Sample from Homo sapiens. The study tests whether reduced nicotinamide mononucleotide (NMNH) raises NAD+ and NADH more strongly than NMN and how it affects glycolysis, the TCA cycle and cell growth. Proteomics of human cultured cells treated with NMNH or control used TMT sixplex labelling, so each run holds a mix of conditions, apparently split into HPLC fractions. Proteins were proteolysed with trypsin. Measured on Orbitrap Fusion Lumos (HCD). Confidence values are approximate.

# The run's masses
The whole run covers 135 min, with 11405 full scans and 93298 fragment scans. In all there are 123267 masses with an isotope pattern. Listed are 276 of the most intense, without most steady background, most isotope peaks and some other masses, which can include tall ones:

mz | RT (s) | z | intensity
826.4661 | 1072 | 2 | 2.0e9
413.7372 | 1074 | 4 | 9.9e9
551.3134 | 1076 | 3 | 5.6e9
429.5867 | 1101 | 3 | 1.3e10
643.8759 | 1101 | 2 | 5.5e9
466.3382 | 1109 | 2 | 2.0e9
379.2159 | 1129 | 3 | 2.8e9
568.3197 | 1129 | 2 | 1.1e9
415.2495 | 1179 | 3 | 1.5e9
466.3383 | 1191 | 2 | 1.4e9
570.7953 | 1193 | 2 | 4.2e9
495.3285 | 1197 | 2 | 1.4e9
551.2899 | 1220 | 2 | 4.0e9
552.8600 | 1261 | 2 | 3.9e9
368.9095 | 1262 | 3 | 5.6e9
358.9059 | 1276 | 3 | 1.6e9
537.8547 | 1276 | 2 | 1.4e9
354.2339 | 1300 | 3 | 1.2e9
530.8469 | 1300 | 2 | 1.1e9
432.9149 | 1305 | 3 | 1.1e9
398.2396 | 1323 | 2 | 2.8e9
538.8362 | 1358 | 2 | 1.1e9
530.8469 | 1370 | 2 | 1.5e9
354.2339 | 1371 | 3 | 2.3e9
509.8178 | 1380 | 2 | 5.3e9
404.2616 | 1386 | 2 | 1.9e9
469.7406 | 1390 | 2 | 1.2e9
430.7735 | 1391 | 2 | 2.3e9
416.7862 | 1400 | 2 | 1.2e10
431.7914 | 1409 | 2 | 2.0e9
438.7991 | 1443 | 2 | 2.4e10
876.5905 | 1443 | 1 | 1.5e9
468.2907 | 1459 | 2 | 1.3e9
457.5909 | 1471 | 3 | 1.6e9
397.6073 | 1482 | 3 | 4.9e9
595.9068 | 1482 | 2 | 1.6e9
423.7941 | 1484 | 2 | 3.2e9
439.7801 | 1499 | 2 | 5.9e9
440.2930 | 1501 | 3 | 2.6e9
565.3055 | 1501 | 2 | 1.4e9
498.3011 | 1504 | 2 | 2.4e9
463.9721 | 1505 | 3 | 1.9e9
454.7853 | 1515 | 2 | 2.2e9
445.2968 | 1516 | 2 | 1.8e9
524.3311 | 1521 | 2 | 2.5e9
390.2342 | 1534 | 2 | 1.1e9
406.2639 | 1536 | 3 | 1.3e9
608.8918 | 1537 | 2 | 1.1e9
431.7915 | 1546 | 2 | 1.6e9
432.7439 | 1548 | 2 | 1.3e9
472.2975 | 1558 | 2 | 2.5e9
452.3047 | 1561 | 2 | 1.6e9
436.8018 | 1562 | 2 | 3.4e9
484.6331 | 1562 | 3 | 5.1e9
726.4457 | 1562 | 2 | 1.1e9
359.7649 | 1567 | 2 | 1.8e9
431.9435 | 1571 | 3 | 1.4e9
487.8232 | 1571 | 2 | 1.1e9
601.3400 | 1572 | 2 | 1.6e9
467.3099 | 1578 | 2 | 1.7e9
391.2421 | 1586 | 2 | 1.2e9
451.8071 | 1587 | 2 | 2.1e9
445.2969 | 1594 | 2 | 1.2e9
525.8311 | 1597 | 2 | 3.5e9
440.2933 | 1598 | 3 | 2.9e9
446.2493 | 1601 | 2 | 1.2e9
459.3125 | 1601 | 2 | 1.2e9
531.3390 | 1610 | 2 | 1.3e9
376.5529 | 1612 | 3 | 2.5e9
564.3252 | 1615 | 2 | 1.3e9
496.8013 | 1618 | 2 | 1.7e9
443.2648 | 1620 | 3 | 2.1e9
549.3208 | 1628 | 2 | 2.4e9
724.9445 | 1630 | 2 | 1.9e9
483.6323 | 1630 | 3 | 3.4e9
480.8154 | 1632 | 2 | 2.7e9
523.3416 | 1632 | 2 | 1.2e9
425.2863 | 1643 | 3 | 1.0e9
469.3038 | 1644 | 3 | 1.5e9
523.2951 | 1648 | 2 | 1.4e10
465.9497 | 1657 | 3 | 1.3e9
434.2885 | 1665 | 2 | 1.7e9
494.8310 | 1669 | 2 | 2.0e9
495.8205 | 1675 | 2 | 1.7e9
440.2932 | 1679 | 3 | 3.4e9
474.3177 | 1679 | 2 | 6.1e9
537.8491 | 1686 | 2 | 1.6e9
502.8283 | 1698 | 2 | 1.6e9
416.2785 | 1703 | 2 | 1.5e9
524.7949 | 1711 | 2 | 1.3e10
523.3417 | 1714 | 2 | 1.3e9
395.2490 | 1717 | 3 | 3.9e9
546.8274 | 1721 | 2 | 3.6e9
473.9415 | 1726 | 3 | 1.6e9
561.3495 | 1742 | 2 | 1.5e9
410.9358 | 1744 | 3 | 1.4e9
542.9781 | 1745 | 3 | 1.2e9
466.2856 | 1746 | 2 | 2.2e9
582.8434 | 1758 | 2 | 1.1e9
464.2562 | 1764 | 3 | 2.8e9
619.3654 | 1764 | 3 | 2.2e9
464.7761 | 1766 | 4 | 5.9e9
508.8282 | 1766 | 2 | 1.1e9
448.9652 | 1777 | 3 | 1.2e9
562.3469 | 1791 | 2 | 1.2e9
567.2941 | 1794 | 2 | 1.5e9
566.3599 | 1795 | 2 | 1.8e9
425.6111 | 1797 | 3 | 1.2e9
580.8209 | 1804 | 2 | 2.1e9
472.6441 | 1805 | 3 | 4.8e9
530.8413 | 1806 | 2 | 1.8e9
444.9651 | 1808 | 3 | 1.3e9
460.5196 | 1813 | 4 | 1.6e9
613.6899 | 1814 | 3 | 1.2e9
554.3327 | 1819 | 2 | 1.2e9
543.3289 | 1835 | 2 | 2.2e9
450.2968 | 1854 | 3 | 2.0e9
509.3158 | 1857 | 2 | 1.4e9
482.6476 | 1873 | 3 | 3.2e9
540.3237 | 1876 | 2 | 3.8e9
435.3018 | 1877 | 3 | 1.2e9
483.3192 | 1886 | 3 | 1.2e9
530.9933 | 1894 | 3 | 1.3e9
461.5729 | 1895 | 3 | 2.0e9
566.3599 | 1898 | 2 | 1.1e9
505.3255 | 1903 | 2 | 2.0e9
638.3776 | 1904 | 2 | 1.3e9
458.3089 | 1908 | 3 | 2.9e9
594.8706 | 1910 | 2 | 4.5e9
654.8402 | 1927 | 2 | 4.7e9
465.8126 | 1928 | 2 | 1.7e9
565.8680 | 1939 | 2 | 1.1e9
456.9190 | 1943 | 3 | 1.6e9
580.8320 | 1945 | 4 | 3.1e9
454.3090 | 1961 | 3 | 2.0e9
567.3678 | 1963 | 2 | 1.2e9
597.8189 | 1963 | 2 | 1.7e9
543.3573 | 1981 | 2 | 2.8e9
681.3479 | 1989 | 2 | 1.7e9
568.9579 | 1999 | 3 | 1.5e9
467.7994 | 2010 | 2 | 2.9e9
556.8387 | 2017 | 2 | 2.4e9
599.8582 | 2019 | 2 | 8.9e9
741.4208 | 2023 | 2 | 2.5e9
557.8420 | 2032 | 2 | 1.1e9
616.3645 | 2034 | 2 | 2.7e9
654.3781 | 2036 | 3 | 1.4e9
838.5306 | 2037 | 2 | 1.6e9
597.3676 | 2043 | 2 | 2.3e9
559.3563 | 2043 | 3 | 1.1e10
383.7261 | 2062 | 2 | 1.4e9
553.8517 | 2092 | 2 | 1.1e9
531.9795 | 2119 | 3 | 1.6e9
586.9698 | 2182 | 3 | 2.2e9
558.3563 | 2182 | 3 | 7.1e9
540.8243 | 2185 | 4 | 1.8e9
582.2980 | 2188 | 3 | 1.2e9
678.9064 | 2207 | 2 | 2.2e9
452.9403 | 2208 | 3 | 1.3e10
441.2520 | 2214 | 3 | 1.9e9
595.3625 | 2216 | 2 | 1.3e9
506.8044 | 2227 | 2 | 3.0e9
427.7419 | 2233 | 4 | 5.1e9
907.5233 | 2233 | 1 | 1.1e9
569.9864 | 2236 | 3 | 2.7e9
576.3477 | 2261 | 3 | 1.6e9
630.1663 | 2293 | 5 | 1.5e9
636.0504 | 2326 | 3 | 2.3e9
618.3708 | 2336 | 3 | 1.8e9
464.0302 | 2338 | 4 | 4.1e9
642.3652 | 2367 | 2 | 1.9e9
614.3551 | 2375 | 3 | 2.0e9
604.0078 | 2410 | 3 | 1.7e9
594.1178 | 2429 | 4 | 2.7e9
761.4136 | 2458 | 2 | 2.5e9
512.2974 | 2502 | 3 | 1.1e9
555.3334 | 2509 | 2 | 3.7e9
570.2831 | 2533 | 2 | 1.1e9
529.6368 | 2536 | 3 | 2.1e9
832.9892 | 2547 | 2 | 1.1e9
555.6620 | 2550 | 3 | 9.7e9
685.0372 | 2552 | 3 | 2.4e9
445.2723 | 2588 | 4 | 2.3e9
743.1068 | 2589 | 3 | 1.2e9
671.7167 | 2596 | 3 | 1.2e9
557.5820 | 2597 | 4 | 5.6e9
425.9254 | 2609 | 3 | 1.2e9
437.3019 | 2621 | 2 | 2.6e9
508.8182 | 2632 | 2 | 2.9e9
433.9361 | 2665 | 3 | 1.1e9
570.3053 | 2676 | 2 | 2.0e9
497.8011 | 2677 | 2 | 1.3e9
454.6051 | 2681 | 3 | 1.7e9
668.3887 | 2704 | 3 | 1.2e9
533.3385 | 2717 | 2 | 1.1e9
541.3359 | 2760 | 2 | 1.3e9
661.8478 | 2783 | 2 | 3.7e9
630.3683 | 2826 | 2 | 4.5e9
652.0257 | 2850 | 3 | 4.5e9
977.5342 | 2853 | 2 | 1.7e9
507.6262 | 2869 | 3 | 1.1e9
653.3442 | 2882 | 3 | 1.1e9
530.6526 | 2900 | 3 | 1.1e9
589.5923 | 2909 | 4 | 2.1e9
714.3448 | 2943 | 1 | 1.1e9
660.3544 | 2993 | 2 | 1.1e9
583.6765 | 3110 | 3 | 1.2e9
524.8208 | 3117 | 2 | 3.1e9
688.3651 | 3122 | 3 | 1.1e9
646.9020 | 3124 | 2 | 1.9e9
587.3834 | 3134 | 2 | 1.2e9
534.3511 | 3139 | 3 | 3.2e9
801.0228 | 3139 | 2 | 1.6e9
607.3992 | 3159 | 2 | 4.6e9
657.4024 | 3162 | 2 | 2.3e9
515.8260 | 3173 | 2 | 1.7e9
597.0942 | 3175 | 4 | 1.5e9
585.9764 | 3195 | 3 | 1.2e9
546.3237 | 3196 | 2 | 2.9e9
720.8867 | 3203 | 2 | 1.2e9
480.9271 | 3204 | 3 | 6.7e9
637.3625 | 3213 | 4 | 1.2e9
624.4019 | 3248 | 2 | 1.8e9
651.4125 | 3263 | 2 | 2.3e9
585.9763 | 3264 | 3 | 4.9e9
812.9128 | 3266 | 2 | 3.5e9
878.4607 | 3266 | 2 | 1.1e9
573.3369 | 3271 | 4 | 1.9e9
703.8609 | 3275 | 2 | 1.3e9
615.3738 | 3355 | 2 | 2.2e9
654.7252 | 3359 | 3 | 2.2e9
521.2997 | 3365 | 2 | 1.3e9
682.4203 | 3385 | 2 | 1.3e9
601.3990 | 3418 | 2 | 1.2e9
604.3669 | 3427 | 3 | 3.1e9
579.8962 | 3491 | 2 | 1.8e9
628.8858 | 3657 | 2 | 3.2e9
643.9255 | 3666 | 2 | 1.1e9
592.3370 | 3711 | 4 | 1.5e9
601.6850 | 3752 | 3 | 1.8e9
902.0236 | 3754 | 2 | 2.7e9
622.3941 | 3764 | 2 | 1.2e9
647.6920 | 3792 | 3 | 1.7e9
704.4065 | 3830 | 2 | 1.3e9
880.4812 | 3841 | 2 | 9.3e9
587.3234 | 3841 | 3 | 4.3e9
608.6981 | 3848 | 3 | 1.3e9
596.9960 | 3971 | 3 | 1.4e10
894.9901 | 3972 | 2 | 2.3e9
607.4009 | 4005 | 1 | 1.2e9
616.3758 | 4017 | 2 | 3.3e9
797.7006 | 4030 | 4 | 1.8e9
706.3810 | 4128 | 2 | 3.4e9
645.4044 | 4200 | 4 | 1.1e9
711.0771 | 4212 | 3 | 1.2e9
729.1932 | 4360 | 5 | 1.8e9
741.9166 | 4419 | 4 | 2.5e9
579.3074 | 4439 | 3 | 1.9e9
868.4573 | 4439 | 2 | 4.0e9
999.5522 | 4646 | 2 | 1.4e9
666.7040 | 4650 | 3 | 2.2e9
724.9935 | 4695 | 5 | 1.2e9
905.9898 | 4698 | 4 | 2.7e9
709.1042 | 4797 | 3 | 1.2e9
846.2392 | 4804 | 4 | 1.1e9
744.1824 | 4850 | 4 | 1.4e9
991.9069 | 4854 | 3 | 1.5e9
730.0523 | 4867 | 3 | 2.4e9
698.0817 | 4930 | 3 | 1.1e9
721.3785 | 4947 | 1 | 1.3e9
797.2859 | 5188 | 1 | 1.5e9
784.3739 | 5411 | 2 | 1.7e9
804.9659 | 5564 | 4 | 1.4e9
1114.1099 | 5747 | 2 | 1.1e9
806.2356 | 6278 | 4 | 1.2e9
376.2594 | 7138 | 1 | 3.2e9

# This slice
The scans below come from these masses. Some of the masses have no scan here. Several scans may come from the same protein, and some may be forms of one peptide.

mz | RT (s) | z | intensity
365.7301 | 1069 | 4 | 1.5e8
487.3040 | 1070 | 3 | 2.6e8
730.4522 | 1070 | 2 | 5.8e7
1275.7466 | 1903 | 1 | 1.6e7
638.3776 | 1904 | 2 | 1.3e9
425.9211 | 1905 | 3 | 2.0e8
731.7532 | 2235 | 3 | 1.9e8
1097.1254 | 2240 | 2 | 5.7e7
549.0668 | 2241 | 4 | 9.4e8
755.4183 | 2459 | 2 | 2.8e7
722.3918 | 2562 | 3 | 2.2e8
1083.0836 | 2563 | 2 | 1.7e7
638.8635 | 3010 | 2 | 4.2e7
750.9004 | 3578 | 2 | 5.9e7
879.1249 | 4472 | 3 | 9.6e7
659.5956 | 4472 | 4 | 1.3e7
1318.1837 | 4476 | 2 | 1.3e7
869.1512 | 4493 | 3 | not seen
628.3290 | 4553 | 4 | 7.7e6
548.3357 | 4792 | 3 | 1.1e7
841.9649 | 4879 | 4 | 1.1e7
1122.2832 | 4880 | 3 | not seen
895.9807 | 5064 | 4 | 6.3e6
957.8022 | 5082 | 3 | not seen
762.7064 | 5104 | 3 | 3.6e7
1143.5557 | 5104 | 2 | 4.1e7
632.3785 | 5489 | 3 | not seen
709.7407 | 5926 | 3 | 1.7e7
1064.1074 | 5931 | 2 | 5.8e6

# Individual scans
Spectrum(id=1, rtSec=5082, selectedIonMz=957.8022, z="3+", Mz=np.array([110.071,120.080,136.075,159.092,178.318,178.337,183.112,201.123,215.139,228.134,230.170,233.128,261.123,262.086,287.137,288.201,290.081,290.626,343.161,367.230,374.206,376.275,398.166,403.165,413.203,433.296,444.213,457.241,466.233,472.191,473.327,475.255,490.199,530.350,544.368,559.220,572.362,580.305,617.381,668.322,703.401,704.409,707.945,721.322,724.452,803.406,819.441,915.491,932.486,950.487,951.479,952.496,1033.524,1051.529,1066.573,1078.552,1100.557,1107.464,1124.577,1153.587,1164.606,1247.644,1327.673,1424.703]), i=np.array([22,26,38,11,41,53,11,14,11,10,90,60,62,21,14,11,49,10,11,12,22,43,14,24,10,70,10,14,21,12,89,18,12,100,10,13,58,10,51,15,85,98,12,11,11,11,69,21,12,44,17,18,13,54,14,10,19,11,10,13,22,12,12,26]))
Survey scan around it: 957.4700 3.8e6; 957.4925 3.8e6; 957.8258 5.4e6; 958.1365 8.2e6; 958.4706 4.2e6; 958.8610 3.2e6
Proposed peptide: C[Carbamidomethyl]ELSSSVQTDINLPYLTMDSSGPK[TMT6plex]
P(correct): 0.99
Marked peaks: imm(Y) (136.08), LS-H2O internal (183.11), LS internal (201.12), LT internal (215.14), VQ internal (228.13), intact tag (230.17), PY-CO internal (233.13), PY internal (261.12), a2 (262.09), b2 (290.08), DIN internal (343.16), LPY internal (374.21), y1 (376.28), b3 (403.17), b4-H2O (472.19), y2 (473.33), PYLT internal (475.26), b4 (490.20), y3 (530.35), b5-H2O (559.22), y4 (617.38), y5 (704.41), PYLTMD internal (721.32), y6 (819.44), y7 (950.49), y8-H2O (1033.52), y8 (1051.53), b10 (1107.46), y9 (1164.61), y10 (1327.67)

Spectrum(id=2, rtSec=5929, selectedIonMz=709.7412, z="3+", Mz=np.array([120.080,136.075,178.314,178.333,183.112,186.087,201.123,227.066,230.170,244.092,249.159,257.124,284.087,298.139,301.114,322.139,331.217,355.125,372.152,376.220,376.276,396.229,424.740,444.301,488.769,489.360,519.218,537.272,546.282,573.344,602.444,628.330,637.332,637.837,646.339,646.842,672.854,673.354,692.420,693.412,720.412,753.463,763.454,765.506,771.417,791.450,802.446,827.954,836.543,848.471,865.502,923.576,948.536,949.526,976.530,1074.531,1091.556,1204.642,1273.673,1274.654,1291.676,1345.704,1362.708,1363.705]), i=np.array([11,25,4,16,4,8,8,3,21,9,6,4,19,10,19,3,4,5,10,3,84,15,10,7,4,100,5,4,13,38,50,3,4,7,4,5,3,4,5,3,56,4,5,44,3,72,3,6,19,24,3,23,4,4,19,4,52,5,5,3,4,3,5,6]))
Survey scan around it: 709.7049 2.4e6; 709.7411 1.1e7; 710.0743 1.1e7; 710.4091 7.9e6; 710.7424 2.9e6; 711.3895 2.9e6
Proposed peptide: [TMT6plex]-TLEFAGQDLSAYLLK[TMT6plex]
P(correct): 0.99
Marked peaks: imm(F) (120.08), imm(Y) (136.08), LS-H2O internal (183.11), GQ internal (186.09), LS internal (201.12), intact tag (230.17), QD internal (244.09), AGQ internal (257.12), GQD internal (301.11), SAY internal (322.14), b1 (331.22), AGQD internal (372.15), y1 (376.28), b2 (444.30), y2 (489.36), b3 (573.34), y3 (602.44), a4 (692.42), b4 (720.41), a5 (763.45), y4 (765.51), b5 (791.45), y5 (836.54), b6 (848.47), y6 (923.58), a7 (948.54), b7 (976.53), b8-NH3 (1074.53), b8 (1091.56), b9 (1204.64), b10-H2O (1273.67), b10-NH3 (1274.65), b10 (1291.68), b11 (1362.71), b11+i (1363.71)

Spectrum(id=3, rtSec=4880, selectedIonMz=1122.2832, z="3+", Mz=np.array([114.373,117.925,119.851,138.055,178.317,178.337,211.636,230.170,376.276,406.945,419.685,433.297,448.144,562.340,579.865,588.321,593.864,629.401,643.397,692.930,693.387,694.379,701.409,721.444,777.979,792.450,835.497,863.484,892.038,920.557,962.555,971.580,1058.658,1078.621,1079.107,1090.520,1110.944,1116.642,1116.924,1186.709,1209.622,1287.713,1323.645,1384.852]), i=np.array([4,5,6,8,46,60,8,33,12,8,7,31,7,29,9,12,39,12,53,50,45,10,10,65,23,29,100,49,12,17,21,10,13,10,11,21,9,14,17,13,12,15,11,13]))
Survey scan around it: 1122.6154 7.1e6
Proposed peptide: [TMT6plex]-ASEAIK[TMT6plex]GAVVGIDLGTTNSC[Carbamidomethyl]VAVMEGK[TMT6plex]
P(correct): 0.99
Marked peaks: intact tag (230.17), y1 (376.28), y2 (433.30), y3 (562.34), b4 (588.32), b8^2 (593.86), b9^2 (643.40), b10^2 (692.93), y4 (693.39), b5 (701.41), b11^2 (721.44), b12^2 (777.98), y5 (792.45), b13^2 (835.50), y6 (863.48), b14^2 (892.04), b15^2 (920.56), y7 (962.56), b6 (1058.66), b18^2 (1078.62), b8 (1186.71), y9 (1209.62), y10 (1323.65), b10 (1384.85)

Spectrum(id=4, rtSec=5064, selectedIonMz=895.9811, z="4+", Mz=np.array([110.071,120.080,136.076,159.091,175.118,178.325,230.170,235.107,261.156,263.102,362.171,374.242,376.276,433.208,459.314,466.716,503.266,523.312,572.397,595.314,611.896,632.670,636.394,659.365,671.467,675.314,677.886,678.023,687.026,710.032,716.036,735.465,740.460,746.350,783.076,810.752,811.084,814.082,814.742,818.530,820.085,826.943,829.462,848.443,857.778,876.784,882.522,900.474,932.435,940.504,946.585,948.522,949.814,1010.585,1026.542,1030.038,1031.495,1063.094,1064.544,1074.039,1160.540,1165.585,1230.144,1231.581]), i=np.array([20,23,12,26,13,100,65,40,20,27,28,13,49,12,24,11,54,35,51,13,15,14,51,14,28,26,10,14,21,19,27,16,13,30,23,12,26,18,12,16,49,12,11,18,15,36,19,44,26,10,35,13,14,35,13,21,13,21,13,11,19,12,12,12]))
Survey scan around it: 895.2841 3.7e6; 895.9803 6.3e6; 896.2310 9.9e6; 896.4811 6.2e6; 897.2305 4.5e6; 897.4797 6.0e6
Proposed peptide: [TMT6plex]-ASN[Deamidated]GDAWVEAHGK[TMT6plex]LYSPSQIGAFVLM[Oxidation]K[TMT6plex]
P(correct): 0.95
Marked peaks: imm(H) (110.07), imm(F) (120.08), imm(Y) (136.08), imm(W) (159.09), intact tag (230.17), y1 (376.28), y2-CH4SO (459.31), b3 (503.27), y2 (523.31), y3-CH4SO (572.40), b14^3 (632.67), y3 (636.39), y4-CH4SO (671.47), b5 (675.31), b15^3 (687.03), b16^3 (716.04), y4 (735.47), b6 (746.35), y5-CH4SO (818.53), b19^3 (820.09), b20^3 (857.78), b21^3 (876.78), y5 (882.52), b22^3 (900.47), b7 (932.44), y7 (1010.59), b15^2 (1030.04), b8 (1031.50), b16-H2O^2 (1064.54), b9 (1160.54), b18^2 (1165.59), b10 (1231.58)

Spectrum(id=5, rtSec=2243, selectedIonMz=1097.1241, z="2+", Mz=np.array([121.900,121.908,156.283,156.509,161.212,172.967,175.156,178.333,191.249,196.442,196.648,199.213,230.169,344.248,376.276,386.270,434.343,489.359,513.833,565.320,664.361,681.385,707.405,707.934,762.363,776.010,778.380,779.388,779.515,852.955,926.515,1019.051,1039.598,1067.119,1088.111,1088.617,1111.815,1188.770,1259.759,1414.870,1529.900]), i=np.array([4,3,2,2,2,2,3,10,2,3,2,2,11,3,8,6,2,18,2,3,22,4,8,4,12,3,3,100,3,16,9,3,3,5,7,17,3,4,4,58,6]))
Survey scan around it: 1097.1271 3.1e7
Proposed peptide: [TMT6plex]-RYDDPEVQK[TMT6plex]DIK[TMT6plex]
P(correct): 0.98
Marked peaks: intact tag (230.17), y1 (376.28), b1 (386.27), y2 (489.36), b3 (664.36), y8^2 (707.93), b4-NH3 (762.36), b4 (779.39), b10^2 (852.96), PEVQK[TMT6plex]D internal (926.52), precursor-H2O^2 (1088.11), precursor-NH3^2 (1088.62), y6 (1188.77), y8 (1414.87), y9 (1529.90)

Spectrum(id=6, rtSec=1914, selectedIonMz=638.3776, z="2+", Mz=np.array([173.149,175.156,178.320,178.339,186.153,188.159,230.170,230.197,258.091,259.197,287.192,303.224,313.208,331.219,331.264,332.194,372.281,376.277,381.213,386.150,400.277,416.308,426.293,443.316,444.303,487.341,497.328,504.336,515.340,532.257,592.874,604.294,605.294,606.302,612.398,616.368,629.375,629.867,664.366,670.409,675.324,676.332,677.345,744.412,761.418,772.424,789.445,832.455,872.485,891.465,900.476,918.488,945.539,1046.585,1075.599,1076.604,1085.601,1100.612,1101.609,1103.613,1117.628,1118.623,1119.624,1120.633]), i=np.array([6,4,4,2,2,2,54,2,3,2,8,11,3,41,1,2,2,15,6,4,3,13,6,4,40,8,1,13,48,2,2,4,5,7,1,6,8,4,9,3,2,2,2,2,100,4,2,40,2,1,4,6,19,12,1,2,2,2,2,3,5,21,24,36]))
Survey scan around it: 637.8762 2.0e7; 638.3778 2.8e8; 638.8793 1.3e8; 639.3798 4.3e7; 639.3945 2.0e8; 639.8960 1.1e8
Proposed peptide: [TMT6plex]-TIAPC[Carbamidomethyl]QK[TMT6plex]
P(correct): 0.99
Marked peaks: intact tag (230.17), PC[Carbamidomethyl] internal (258.09), a1 (303.22), b1 (331.22), y1 (376.28), y4^2 (381.21), PC[Carbamidomethyl]Q internal (386.15), a2 (416.31), b2-H2O (426.29), b2 (444.30), a3 (487.34), b3-H2O (497.33), y2 (504.34), b3 (515.34), b4 (612.40), precursor-H2O^2 (629.38), precursor-NH3^2 (629.87), y3 (664.37), y4 (761.42), b5 (772.42), y5 (832.46), a6 (872.49), b6 (900.48), y6 (945.54)

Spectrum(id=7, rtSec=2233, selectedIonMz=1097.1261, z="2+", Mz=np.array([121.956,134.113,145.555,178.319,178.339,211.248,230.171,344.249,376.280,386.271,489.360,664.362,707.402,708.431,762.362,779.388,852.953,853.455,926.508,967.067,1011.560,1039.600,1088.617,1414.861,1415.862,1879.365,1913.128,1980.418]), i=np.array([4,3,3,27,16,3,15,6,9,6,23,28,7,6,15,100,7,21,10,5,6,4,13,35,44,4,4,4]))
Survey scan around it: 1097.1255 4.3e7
The same precursor as scan 5 and at about the same time. Shared peaks include that scan's b1, b3, b4, b10^2, y1, y2 and y8.
Proposed peptide: [TMT6plex]-RYDDPEVQK[TMT6plex]DIK[TMT6plex]
P(correct): 0.90
Marked peaks: intact tag (230.17), y1 (376.28), b1 (386.27), y2 (489.36), b3 (664.36), b4-NH3 (762.36), b4 (779.39), b10^2 (852.95), precursor-NH3^2 (1088.62), y8 (1414.86), y8+i (1415.86)

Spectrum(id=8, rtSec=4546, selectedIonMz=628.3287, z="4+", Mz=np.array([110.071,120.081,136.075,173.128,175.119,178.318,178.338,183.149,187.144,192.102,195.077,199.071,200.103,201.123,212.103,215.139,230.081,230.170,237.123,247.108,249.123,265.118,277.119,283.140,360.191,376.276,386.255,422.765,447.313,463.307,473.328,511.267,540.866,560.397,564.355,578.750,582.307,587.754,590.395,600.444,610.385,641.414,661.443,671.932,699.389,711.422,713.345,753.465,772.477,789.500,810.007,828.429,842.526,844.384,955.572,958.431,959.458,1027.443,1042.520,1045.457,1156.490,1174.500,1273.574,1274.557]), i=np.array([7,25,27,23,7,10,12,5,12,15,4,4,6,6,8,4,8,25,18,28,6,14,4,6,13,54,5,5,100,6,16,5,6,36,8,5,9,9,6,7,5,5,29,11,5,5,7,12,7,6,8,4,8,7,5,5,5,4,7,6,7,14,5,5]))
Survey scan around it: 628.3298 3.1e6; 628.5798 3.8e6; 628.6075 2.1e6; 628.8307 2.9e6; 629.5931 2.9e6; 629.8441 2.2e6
Proposed peptide: YTLPLYHAMMGGSEVAQTLAK[TMT6plex]
P(correct): 0.90
Marked peaks: imm(H) (110.07), imm(Y) (136.08), TL-CO internal (187.14), AQ internal (200.10), TL internal (215.14), intact tag (230.17), a2 (237.12), b2-H2O (247.11), b2 (265.12), b3-H2O (360.19), y1 (376.28), y2 (447.31), PLYH internal (511.27), y3 (560.40), PLYHA internal (582.31), y4 (661.44), PLYHAM internal (713.35), y5-NH3 (772.48), y5 (789.50), y6-H2O (842.53)

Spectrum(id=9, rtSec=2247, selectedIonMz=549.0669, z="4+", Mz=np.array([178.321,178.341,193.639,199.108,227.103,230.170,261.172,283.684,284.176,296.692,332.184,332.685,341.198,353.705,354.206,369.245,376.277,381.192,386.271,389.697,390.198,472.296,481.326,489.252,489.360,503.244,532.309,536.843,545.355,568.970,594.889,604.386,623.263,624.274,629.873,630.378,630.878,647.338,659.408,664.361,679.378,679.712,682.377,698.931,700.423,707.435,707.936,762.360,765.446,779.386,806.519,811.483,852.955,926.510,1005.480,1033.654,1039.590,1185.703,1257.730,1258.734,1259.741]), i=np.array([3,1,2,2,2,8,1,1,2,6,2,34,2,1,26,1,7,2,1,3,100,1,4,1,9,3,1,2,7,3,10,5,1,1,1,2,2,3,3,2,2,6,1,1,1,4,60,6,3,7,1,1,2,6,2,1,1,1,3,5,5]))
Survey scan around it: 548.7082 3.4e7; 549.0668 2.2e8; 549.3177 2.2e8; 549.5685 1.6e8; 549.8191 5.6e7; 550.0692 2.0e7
The same neutral mass as scan 7, in a different charge state and at about the same time. Recurring here: that scan's b1, b3, b4, b10^2, y1 and y2.
Proposed peptide: [TMT6plex]-RYDDPEVQK[TMT6plex]DIK[TMT6plex]
P(correct): 0.99
Marked peaks: b1^2 (193.64), PE-CO internal (199.11), PE internal (227.10), intact tag (230.17), b3^2 (332.69), y1 (376.28), b4-H2O^2 (381.19), b1 (386.27), b4^2 (390.20), y8^3 (472.30), y4^2 (481.33), y2 (489.36), b6^2 (503.24), b2-NH3 (532.31), y5-NH3^2 (536.84), y5^2 (545.36), b10^3 (568.97), y6^2 (594.89), y3 (604.39), b3-NH3 (647.34), y7^2 (659.41), b3 (664.36), y8-H2O^2 (698.93), VQK[TMT6plex]D internal (700.42), y8^2 (707.94), b4-NH3 (762.36), y9^2 (765.45), b4 (779.39), PEVQK[TMT6plex] internal (811.48), b10^2 (852.96), PEVQK[TMT6plex]D internal (926.51), b6 (1005.48)

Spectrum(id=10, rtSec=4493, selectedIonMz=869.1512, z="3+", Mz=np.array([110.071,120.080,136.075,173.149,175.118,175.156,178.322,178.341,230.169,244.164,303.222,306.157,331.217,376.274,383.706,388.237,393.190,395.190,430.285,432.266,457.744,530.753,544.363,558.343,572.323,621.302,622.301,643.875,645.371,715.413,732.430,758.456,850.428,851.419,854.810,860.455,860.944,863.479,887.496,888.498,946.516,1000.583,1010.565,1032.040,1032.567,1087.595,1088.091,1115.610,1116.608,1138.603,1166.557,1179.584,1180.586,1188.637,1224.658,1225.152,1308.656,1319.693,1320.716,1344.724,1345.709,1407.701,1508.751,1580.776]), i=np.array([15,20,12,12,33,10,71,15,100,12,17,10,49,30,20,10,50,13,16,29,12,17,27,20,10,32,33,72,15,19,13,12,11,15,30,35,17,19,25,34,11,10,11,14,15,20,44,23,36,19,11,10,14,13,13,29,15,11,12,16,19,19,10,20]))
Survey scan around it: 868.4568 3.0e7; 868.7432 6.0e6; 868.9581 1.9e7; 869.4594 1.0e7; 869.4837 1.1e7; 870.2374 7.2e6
Proposed peptide: [TMT6plex]-TTPSVVAFTADGERLVGMPAK[TMT6plex]
P(correct): 0.90
Marked peaks: imm(F) (120.08), intact tag (230.17), a1 (303.22), b1 (331.22), y1 (376.27), y2-NH3 (430.29), b2 (432.27), y3 (544.36), y10^2 (643.88), b5 (715.41), y5 (732.43), precursor-NH3^3 (863.48), y19^2 (1087.60), y19^2+i (1088.09), b11 (1319.69)
Likely co-fragmented peptide: [TMT6plex]-TVQSLEIDLDSMR (2+, m/z 868.46): y1 (175.12), y2 (306.16), y3 (393.19), b3 (558.34), y5 (621.30), b4 (645.37), b5 (758.46), b6 (887.50), b7 (1000.58), b8 (1115.61)

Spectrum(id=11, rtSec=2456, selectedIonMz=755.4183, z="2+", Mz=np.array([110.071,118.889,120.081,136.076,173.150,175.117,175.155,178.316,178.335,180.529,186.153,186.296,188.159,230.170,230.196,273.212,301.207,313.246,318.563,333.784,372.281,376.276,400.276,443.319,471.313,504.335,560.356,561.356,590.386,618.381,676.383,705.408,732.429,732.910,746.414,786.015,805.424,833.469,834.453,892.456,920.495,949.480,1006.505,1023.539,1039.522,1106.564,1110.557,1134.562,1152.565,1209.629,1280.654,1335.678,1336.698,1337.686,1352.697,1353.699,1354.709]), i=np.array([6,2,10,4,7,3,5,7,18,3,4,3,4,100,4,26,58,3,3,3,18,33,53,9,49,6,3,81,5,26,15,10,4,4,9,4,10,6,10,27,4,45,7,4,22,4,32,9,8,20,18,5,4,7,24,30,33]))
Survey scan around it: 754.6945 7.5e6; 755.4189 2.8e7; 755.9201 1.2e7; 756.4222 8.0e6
Proposed peptide: [TMT6plex]-AVAFSEDGQK[TMT6plex]
P(correct): 0.99
Marked peaks: imm(F) (120.08), intact tag (230.17), a1 (273.21), b1 (301.21), a2 (372.28), y1 (376.28), b2 (400.28), a3 (443.32), b3 (471.31), y2 (504.34), y3 (561.36), a4 (590.39), b4 (618.38), y4 (676.38), b5 (705.41), precursor-H2O^2 (746.41), y5 (805.42), b6 (834.45), y6 (892.46), b7 (949.48), b8 (1006.51), y7 (1039.52), a9 (1106.56), y8 (1110.56), b9 (1134.56), y9 (1209.63)

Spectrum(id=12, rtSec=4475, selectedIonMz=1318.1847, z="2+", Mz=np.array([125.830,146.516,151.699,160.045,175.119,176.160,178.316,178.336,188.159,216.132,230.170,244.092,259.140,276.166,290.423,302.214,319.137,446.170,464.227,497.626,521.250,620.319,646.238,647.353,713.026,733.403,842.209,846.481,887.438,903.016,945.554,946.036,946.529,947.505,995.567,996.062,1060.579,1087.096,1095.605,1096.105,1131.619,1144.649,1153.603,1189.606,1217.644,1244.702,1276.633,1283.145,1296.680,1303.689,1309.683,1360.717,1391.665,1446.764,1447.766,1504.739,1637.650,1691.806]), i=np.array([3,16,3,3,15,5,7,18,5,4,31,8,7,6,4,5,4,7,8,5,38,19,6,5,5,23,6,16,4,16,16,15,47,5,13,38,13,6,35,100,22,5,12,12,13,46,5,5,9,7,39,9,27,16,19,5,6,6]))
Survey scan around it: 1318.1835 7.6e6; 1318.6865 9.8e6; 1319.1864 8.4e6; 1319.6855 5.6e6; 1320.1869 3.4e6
Proposed peptide: AMQDAEVSK[TMT6plex]SDIGEVILVGGMTR
P(correct): 0.99
Marked peaks: y1 (175.12), intact tag (230.17), QD internal (244.09), y2-NH3 (259.14), y2 (276.17), b4 (446.17), y4 (464.23), y5 (521.25), y6 (620.32), SK[TMT6plex]SD internal (647.35), y7 (733.40), y8 (846.48), y9 (945.55), y16^2 (946.04), y17^2 (995.57), y19-NH3^2 (1087.10), y19^2 (1095.61), y11 (1131.62), b9 (1189.61), y12 (1244.70), b10 (1276.63), precursor-NH3^2 (1309.68), b11 (1391.67), y14 (1446.76), y14+i (1447.77), b12 (1504.74)

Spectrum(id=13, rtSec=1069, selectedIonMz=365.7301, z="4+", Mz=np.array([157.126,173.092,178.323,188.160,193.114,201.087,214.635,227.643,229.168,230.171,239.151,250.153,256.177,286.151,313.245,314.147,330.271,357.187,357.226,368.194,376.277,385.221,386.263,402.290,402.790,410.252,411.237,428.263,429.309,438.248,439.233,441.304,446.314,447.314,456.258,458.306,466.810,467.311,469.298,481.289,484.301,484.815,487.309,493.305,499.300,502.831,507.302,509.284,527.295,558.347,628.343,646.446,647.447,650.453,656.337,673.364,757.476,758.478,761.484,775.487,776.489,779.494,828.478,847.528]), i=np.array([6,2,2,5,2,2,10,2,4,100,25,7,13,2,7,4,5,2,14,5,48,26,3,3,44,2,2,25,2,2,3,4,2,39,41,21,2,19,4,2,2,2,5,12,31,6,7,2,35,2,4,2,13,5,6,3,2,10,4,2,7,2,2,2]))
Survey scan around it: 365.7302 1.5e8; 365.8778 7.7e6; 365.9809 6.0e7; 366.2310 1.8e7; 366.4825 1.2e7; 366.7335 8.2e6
Proposed peptide: VREAAEK[TMT6plex]AK[TMT6plex]
P(correct): 0.99
Marked peaks: EA-CO internal (173.09), b3^2 (193.11), EA internal (201.09), intact tag (230.17), b2-NH3 (239.15), b2 (256.18), RE internal (286.15), REA internal (357.19), a3 (357.23), b3-NH3 (368.19), y1 (376.28), b3 (385.22), y3^2 (402.79), a4 (428.26), b4-H2O (438.25), b4-NH3 (439.23), y2 (447.31), b4 (456.26), y4-H2O^2 (458.31), y4^2 (467.31), precursor^3 (487.31), a5 (499.30), y5^2 (502.83), b7^2 (507.30), b5-H2O (509.28), b5 (527.30), AEK[TMT6plex] internal (558.35), a6 (628.34), b6 (656.34)

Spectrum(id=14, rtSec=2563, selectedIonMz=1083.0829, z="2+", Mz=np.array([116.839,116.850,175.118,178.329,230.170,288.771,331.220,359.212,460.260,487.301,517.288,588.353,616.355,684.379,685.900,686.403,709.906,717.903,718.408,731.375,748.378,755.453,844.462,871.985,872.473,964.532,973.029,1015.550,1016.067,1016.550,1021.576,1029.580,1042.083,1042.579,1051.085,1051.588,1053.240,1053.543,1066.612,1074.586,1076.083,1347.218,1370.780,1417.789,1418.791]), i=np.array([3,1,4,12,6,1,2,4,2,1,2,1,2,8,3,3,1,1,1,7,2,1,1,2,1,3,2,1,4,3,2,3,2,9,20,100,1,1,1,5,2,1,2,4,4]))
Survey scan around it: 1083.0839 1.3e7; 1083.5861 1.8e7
Proposed peptide: [TMT6plex]-ETGVDLTK[TMT6plex]DNM[Oxidation]ALQR
P(correct): 0.99
Marked peaks: y1 (175.12), intact tag (230.17), a1 (331.22), b1 (359.21), b2 (460.26), y4 (487.30), b3 (517.29), a4 (588.35), b4 (616.36), y6-CH4SO (684.38), y10-CH4SO^2 (685.90), y10-CH4SO^2+i (686.40), y10^2 (717.90), y10^2+i (718.41), b5 (731.38), y6 (748.38), b6 (844.46), precursor-CH4SO^2 (1051.09), precursor-NH3^2 (1074.59), b9 (1417.79), b9+i (1418.79)

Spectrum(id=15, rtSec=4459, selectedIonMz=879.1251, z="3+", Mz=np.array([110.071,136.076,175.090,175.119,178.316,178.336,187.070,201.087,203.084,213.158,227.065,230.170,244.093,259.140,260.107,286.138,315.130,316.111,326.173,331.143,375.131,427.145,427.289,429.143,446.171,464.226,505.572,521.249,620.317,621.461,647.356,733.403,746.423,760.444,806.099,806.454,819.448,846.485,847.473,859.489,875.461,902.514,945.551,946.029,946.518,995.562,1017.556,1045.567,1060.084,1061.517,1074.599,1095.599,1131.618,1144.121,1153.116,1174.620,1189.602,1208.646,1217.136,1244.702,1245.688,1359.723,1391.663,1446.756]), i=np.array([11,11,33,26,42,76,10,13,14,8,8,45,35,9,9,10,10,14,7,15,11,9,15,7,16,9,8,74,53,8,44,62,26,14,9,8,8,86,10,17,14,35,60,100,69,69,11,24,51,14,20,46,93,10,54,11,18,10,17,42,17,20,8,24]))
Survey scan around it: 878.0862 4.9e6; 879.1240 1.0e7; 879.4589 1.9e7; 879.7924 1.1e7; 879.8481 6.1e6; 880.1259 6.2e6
The same neutral mass as scan 12, at another charge and at about the same time. Shared peaks include scan 12's y8, y9, y11, y12, y14, y16^2, y17^2 and y19^2.
Proposed peptide: AMQDAEVSK[TMT6plex]SDIGEVILVGGMTR
P(correct): 0.99
Marked peaks: a2 (175.09), y1 (175.12), DA internal (187.07), AE internal (201.09), b2 (203.08), VI internal (213.16), intact tag (230.17), QD internal (244.09), y2-NH3 (259.14), MQ internal (260.11), DIG internal (286.14), QDA internal (315.13), DAE internal (316.11), b3 (331.14), MQD internal (375.13), b4-NH3 (429.14), b4 (446.17), y4 (464.23), y5 (521.25), y6 (620.32), SK[TMT6plex]SD internal (647.36), y7 (733.40), y8 (846.49), y15^2 (902.51), y9 (945.55), y16^2 (946.03), y17^2 (995.56), y18^2 (1060.08), y10 (1074.60), y19^2 (1095.60), y11 (1131.62), y20-H2O^2 (1144.12), y20^2 (1153.12), b9 (1189.60), y21^2 (1217.14), y12 (1244.70), y13 (1359.72), b11 (1391.66), y14 (1446.76)

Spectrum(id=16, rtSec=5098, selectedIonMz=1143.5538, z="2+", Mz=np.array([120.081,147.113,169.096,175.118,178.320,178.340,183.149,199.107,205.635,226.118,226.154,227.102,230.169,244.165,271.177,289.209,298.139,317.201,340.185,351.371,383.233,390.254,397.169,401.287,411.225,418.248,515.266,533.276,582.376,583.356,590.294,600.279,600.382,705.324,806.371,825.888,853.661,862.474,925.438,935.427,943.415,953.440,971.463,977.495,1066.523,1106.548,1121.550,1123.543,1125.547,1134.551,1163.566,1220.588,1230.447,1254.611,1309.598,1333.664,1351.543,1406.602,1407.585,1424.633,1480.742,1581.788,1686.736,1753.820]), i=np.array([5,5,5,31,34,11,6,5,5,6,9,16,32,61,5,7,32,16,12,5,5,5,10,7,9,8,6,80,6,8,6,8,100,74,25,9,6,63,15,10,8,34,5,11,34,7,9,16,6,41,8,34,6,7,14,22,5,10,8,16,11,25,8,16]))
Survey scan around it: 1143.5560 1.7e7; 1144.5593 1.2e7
Proposed peptide: [TMT6plex]-STN[Deamidated]GDTFLGGEDFDQALLR
P(correct): 0.99
Marked peaks: imm(F) (120.08), y1 (175.12), intact tag (230.17), y2-NH3 (271.18), a1 (289.21), b1 (317.20), a2 (390.25), y3 (401.29), b2 (418.25), b3-H2O (515.27), b3 (533.28), y5-NH3 (583.36), b4 (590.29), y5 (600.38), b5 (705.32), b6 (806.37), y7 (862.47), a7 (925.44), b7-H2O (935.43), b7 (953.44), y8 (977.50), b8 (1066.52), y9 (1106.55), b9 (1123.54), precursor-H2O^2 (1134.55), y10 (1163.57), y11 (1220.59), b11 (1309.60), y12 (1333.66), b12 (1424.63), y13 (1480.74), y14 (1581.79), b14 (1686.74), y16 (1753.82)

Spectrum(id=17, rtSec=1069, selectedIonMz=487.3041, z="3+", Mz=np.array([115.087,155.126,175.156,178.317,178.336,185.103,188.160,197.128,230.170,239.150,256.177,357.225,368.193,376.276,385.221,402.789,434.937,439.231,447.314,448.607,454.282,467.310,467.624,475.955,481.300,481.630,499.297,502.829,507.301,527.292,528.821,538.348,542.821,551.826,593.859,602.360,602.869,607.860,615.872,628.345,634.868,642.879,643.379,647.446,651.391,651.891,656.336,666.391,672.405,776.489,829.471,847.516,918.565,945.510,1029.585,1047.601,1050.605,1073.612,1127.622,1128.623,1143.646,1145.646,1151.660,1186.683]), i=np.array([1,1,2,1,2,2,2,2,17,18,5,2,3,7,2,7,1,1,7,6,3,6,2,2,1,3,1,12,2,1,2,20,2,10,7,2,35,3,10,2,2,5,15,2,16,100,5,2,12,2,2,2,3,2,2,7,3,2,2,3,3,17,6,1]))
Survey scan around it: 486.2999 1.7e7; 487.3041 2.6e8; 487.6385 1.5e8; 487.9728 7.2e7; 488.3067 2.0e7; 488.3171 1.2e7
Same neutral mass as scan 13, in a different charge state and at about the same time. Shared peaks include that scan's b5, b6, b7^2, y1, y2, y3^2, y4^2 and y5^2.
Proposed peptide: VREAAEK[TMT6plex]AK[TMT6plex]
P(correct): 0.99
Marked peaks: intact tag (230.17), b2-NH3 (239.15), b2 (256.18), a3 (357.23), b3-NH3 (368.19), y1 (376.28), b3 (385.22), y3^2 (402.79), b4-NH3 (439.23), y2 (447.31), y8^3 (454.28), y4^2 (467.31), precursor-H2O^3 (481.30), precursor-NH3^3 (481.63), a5 (499.30), y5^2 (502.83), b7^2 (507.30), b5 (527.29), y6^2 (538.35), b8^2 (542.82), y7-H2O^2 (593.86), y7^2 (602.87), a6 (628.35), b6 (656.34), y8-NH3^2 (672.41)

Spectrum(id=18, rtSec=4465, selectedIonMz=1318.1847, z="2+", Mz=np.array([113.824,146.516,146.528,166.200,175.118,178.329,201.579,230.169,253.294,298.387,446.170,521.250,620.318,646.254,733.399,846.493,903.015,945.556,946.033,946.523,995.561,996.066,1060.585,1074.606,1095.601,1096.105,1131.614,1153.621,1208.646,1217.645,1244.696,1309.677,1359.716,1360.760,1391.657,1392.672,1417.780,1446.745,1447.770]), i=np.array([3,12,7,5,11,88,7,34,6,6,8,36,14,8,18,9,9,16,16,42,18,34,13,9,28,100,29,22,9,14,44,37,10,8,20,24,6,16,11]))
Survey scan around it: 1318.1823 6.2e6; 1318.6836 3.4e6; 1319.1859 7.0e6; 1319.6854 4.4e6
Same precursor as scan 12 and at about the same time. Shared peaks include scan 12's y8, y9, y11, y12, y14, y16^2, y17^2 and y19^2.
Proposed peptide: AMQDAEVSK[TMT6plex]SDIGEVILVGGMTR
P(correct): 0.99
Marked peaks: y1 (175.12), intact tag (230.17), b4 (446.17), y5 (521.25), y6 (620.32), b6 (646.25), y7 (733.40), y8 (846.49), y9 (945.56), y16^2 (946.03), y17^2 (995.56), y17^2+i (996.07), y10 (1074.61), y19^2 (1095.60), y11 (1131.61), y21-NH3^2 (1208.65), y12 (1244.70), precursor-NH3^2 (1309.68), y13 (1359.72), b11 (1391.66), b11+i (1392.67), y14 (1446.75)

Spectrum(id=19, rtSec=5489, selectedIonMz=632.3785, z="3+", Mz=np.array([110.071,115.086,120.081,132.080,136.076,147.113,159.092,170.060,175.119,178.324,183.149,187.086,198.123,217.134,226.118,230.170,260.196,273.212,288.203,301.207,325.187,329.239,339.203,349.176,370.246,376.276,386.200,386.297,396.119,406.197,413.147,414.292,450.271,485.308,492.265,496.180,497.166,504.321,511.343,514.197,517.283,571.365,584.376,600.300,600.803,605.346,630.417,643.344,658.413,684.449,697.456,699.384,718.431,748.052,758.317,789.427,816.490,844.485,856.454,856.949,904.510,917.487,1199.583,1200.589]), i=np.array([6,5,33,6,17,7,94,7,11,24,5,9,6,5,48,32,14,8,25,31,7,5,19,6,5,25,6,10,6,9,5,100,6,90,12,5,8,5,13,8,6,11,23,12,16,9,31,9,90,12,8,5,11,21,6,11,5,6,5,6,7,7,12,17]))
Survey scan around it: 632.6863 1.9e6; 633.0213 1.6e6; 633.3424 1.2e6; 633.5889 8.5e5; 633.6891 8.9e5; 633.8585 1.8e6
Proposed peptide: no confident match

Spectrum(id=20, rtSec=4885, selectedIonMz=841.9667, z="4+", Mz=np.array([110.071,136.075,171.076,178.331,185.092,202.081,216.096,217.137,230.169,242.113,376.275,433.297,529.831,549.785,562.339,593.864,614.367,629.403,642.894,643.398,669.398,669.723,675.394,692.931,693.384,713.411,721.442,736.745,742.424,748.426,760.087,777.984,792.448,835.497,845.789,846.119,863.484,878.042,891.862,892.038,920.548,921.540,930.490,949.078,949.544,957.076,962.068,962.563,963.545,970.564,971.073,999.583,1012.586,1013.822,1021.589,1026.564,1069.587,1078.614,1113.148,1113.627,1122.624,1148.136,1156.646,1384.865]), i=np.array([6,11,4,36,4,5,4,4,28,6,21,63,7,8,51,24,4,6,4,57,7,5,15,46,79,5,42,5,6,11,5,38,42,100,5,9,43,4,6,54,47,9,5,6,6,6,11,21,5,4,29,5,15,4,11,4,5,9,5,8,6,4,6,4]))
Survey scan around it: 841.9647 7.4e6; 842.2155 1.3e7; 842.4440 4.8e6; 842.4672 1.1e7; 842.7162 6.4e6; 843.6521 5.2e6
The same neutral mass as scan 3, at another charge and at about the same time. Recurring here: scan 3's b15^2, b18^2, y1, y2, y3, y4, y5 and y6.
Proposed peptide: [TMT6plex]-ASEAIK[TMT6plex]GAVVGIDLGTTNSC[Carbamidomethyl]VAVMEGK[TMT6plex]
P(correct): 0.99
Marked peaks: NS internal (202.08), TN internal (216.10), intact tag (230.17), y1 (376.28), y2 (433.30), b6^2 (529.83), y3 (562.34), b8^2 (593.86), b9^2 (643.40), b10^2 (692.93), y4 (693.38), b11^2 (721.44), b12^2 (777.98), y5 (792.45), b13^2 (835.50), y6 (863.48), b14^2 (892.04), b15^2 (920.55), b16-H2O^2 (962.07), b16-H2O^2+i (962.56), b16^2 (971.07), b17-H2O^2 (1012.59), b17^2 (1021.59), b18^2 (1078.61), b19-NH3^2 (1113.63), b10 (1384.87)

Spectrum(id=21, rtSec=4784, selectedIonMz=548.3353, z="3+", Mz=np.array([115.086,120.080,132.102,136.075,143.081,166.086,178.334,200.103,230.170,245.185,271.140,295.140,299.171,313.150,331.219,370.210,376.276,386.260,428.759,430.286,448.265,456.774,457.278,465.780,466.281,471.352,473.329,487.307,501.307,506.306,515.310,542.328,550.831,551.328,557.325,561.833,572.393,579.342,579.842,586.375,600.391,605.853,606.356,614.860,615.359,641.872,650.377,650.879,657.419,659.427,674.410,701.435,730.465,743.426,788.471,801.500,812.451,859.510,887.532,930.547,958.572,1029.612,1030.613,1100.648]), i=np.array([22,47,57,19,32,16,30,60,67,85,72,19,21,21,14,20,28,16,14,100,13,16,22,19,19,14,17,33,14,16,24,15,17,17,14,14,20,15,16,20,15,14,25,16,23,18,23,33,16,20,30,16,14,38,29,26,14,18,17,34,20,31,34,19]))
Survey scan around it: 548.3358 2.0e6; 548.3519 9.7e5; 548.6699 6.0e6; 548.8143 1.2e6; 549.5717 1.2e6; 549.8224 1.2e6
Proposed peptide: [TMT6plex]-AIEAVAISPWK[TMT6plex]
P(correct): 0.60
Alternatives: other 0.40
Marked peaks: y10^3 (448.27), y6-H2O^2 (456.77), y6^2 (465.78), y6^2+i (466.28), y7-H2O^2 (506.31), y7^2 (515.31), precursor-H2O^3 (542.33), y8^2 (550.83), y8^2+i (551.33), y5 (859.51), y6 (930.55), y7 (1029.61), y7+i (1030.61), y8 (1100.65)

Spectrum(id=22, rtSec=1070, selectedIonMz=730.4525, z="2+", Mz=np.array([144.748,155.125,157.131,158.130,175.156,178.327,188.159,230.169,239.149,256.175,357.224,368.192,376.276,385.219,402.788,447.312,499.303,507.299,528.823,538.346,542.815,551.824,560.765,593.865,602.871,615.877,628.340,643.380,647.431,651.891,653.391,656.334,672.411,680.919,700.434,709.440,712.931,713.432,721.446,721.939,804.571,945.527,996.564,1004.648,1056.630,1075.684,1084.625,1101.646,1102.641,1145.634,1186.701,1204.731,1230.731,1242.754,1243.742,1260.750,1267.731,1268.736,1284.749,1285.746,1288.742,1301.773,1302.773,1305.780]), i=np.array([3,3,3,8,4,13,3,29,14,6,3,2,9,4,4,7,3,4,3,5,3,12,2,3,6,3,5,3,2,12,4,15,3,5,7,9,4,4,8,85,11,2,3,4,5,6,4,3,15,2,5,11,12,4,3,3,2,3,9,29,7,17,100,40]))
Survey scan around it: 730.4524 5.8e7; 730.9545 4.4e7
Same neutral mass as scan 17, at another charge and at about the same time. Recurring here: that scan's b3, b6, b7^2, b8^2, y1, y2, y6^2 and y7^2.
Proposed peptide: VREAAEK[TMT6plex]AK[TMT6plex]
P(correct): 0.99
Marked peaks: intact tag (230.17), b2-NH3 (239.15), b2 (256.18), a3 (357.22), b3-NH3 (368.19), y1 (376.28), b3 (385.22), y2 (447.31), b7^2 (507.30), y6^2 (538.35), b8^2 (542.82), y7-H2O^2 (593.87), y7^2 (602.87), a6 (628.34), b6 (656.33), y8-NH3^2 (672.41), y8^2 (680.92), precursor-H2O^2 (721.45), precursor-NH3^2 (721.94), y3 (804.57), b7-NH3 (996.56), y5 (1004.65), a8 (1056.63), y6 (1075.68), b8 (1084.63), y7-H2O (1186.70), y7 (1204.73)

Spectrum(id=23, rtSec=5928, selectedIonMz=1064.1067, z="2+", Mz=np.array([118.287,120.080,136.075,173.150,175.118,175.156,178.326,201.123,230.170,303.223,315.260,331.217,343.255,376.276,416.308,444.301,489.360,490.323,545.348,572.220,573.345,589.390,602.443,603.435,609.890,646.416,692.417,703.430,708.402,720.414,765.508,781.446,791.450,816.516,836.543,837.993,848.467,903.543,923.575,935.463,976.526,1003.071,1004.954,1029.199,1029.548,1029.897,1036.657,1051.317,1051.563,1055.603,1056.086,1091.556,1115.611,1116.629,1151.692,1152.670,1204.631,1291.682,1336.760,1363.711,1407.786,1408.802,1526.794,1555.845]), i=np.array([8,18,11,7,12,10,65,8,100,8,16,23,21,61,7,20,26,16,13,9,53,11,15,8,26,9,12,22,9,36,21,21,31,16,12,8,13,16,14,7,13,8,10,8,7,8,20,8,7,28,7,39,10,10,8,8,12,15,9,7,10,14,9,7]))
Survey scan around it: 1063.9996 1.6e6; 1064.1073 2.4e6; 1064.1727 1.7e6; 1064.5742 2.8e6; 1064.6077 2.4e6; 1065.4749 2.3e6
The same neutral mass as scan 2, at another charge and at about the same time. Recurring here: scan 2's b9, b10, y1, y2, y3, y4, y5 and y6.
Proposed peptide: [TMT6plex]-TLEFAGQDLSAYLLK[TMT6plex]
P(correct): 0.99
Marked peaks: imm(F) (120.08), imm(Y) (136.08), LS internal (201.12), intact tag (230.17), a1 (303.22), b1 (331.22), y1 (376.28), a2 (416.31), b2 (444.30), y2 (489.36), a3 (545.35), b3 (573.35), y3 (602.44), a4 (692.42), b4 (720.41), y4 (765.51), b5 (791.45), y5 (836.54), b6 (848.47), y6 (923.58), b7 (976.53), y7 (1036.66), precursor-NH3^2 (1055.60), b8 (1091.56), y8 (1151.69), b9 (1204.63), b10 (1291.68), y10 (1336.76)

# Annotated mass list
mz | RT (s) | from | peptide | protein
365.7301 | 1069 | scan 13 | VREAAEK[TMT6plex]AK[TMT6plex] | HSPA9
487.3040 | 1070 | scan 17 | VREAAEK[TMT6plex]AK[TMT6plex] | HSPA9
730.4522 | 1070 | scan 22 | VREAAEK[TMT6plex]AK[TMT6plex] | HSPA9
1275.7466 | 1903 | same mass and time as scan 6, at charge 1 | [TMT6plex]-TIAPC[Carbamidomethyl]QK[TMT6plex] | HSPA9
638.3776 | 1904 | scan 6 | [TMT6plex]-TIAPC[Carbamidomethyl]QK[TMT6plex] | HSPA9
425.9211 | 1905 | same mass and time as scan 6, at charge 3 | [TMT6plex]-TIAPC[Carbamidomethyl]QK[TMT6plex] | HSPA9
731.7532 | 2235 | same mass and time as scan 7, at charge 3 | [TMT6plex]-RYDDPEVQK[TMT6plex]DIK[TMT6plex] | HSPA9
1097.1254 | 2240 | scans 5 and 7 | [TMT6plex]-RYDDPEVQK[TMT6plex]DIK[TMT6plex] | HSPA9
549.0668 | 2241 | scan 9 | [TMT6plex]-RYDDPEVQK[TMT6plex]DIK[TMT6plex] | HSPA9
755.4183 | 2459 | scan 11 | [TMT6plex]-AVAFSEDGQK[TMT6plex] | WDR55
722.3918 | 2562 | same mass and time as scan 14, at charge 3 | [TMT6plex]-ETGVDLTK[TMT6plex]DNM[Oxidation]ALQR | HSPA9
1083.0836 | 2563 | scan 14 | [TMT6plex]-ETGVDLTK[TMT6plex]DNM[Oxidation]ALQR | HSPA9
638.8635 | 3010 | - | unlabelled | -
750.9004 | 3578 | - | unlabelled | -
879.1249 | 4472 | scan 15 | AMQDAEVSK[TMT6plex]SDIGEVILVGGMTR | HSPA9
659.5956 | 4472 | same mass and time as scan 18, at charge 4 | AMQDAEVSK[TMT6plex]SDIGEVILVGGMTR | HSPA9
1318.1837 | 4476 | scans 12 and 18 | AMQDAEVSK[TMT6plex]SDIGEVILVGGMTR | HSPA9
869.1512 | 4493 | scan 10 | [TMT6plex]-TTPSVVAFTADGERLVGMPAK[TMT6plex] | HSPA9
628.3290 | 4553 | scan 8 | YTLPLYHAMMGGSEVAQTLAK[TMT6plex] | RNPEP
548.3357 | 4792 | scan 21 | [TMT6plex]-AIEAVAISPWK[TMT6plex] (uncertain) | RNPEP, if the peptide is right
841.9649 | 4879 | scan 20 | [TMT6plex]-ASEAIK[TMT6plex]GAVVGIDLGTTNSC[Carbamidomethyl]VAVMEGK[TMT6plex] | HSPA9
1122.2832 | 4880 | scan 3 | [TMT6plex]-ASEAIK[TMT6plex]GAVVGIDLGTTNSC[Carbamidomethyl]VAVMEGK[TMT6plex] | HSPA9
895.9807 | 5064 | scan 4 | [TMT6plex]-ASN[Deamidated]GDAWVEAHGK[TMT6plex]LYSPSQIGAFVLM[Oxidation]K[TMT6plex] | HSPA9
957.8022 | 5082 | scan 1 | C[Carbamidomethyl]ELSSSVQTDINLPYLTMDSSGPK[TMT6plex] | HSPA9
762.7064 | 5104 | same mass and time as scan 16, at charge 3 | [TMT6plex]-STN[Deamidated]GDTFLGGEDFDQALLR | HSPA9
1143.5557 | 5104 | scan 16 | [TMT6plex]-STN[Deamidated]GDTFLGGEDFDQALLR | HSPA9
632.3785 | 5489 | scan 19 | unlabelled | -
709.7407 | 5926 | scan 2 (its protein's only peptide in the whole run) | [TMT6plex]-TLEFAGQDLSAYLLK[TMT6plex] | ACTL8 (rests on one peptide)
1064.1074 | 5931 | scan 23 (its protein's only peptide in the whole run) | [TMT6plex]-TLEFAGQDLSAYLLK[TMT6plex] | ACTL8 (rests on one peptide)

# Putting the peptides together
- Scans 1, 3, 4, 5, 6, 7, 9, 10, 12, 13, 14, 15, 16, 17, 18, 20 and 22: 10 peptides of Stress-70 protein, mitochondrial (HSPA9, P38646). These scans cover residues 47-73, 86-106, 127-138, 147-173, 266-284, 293-340 and 362-391 of its 679 residues.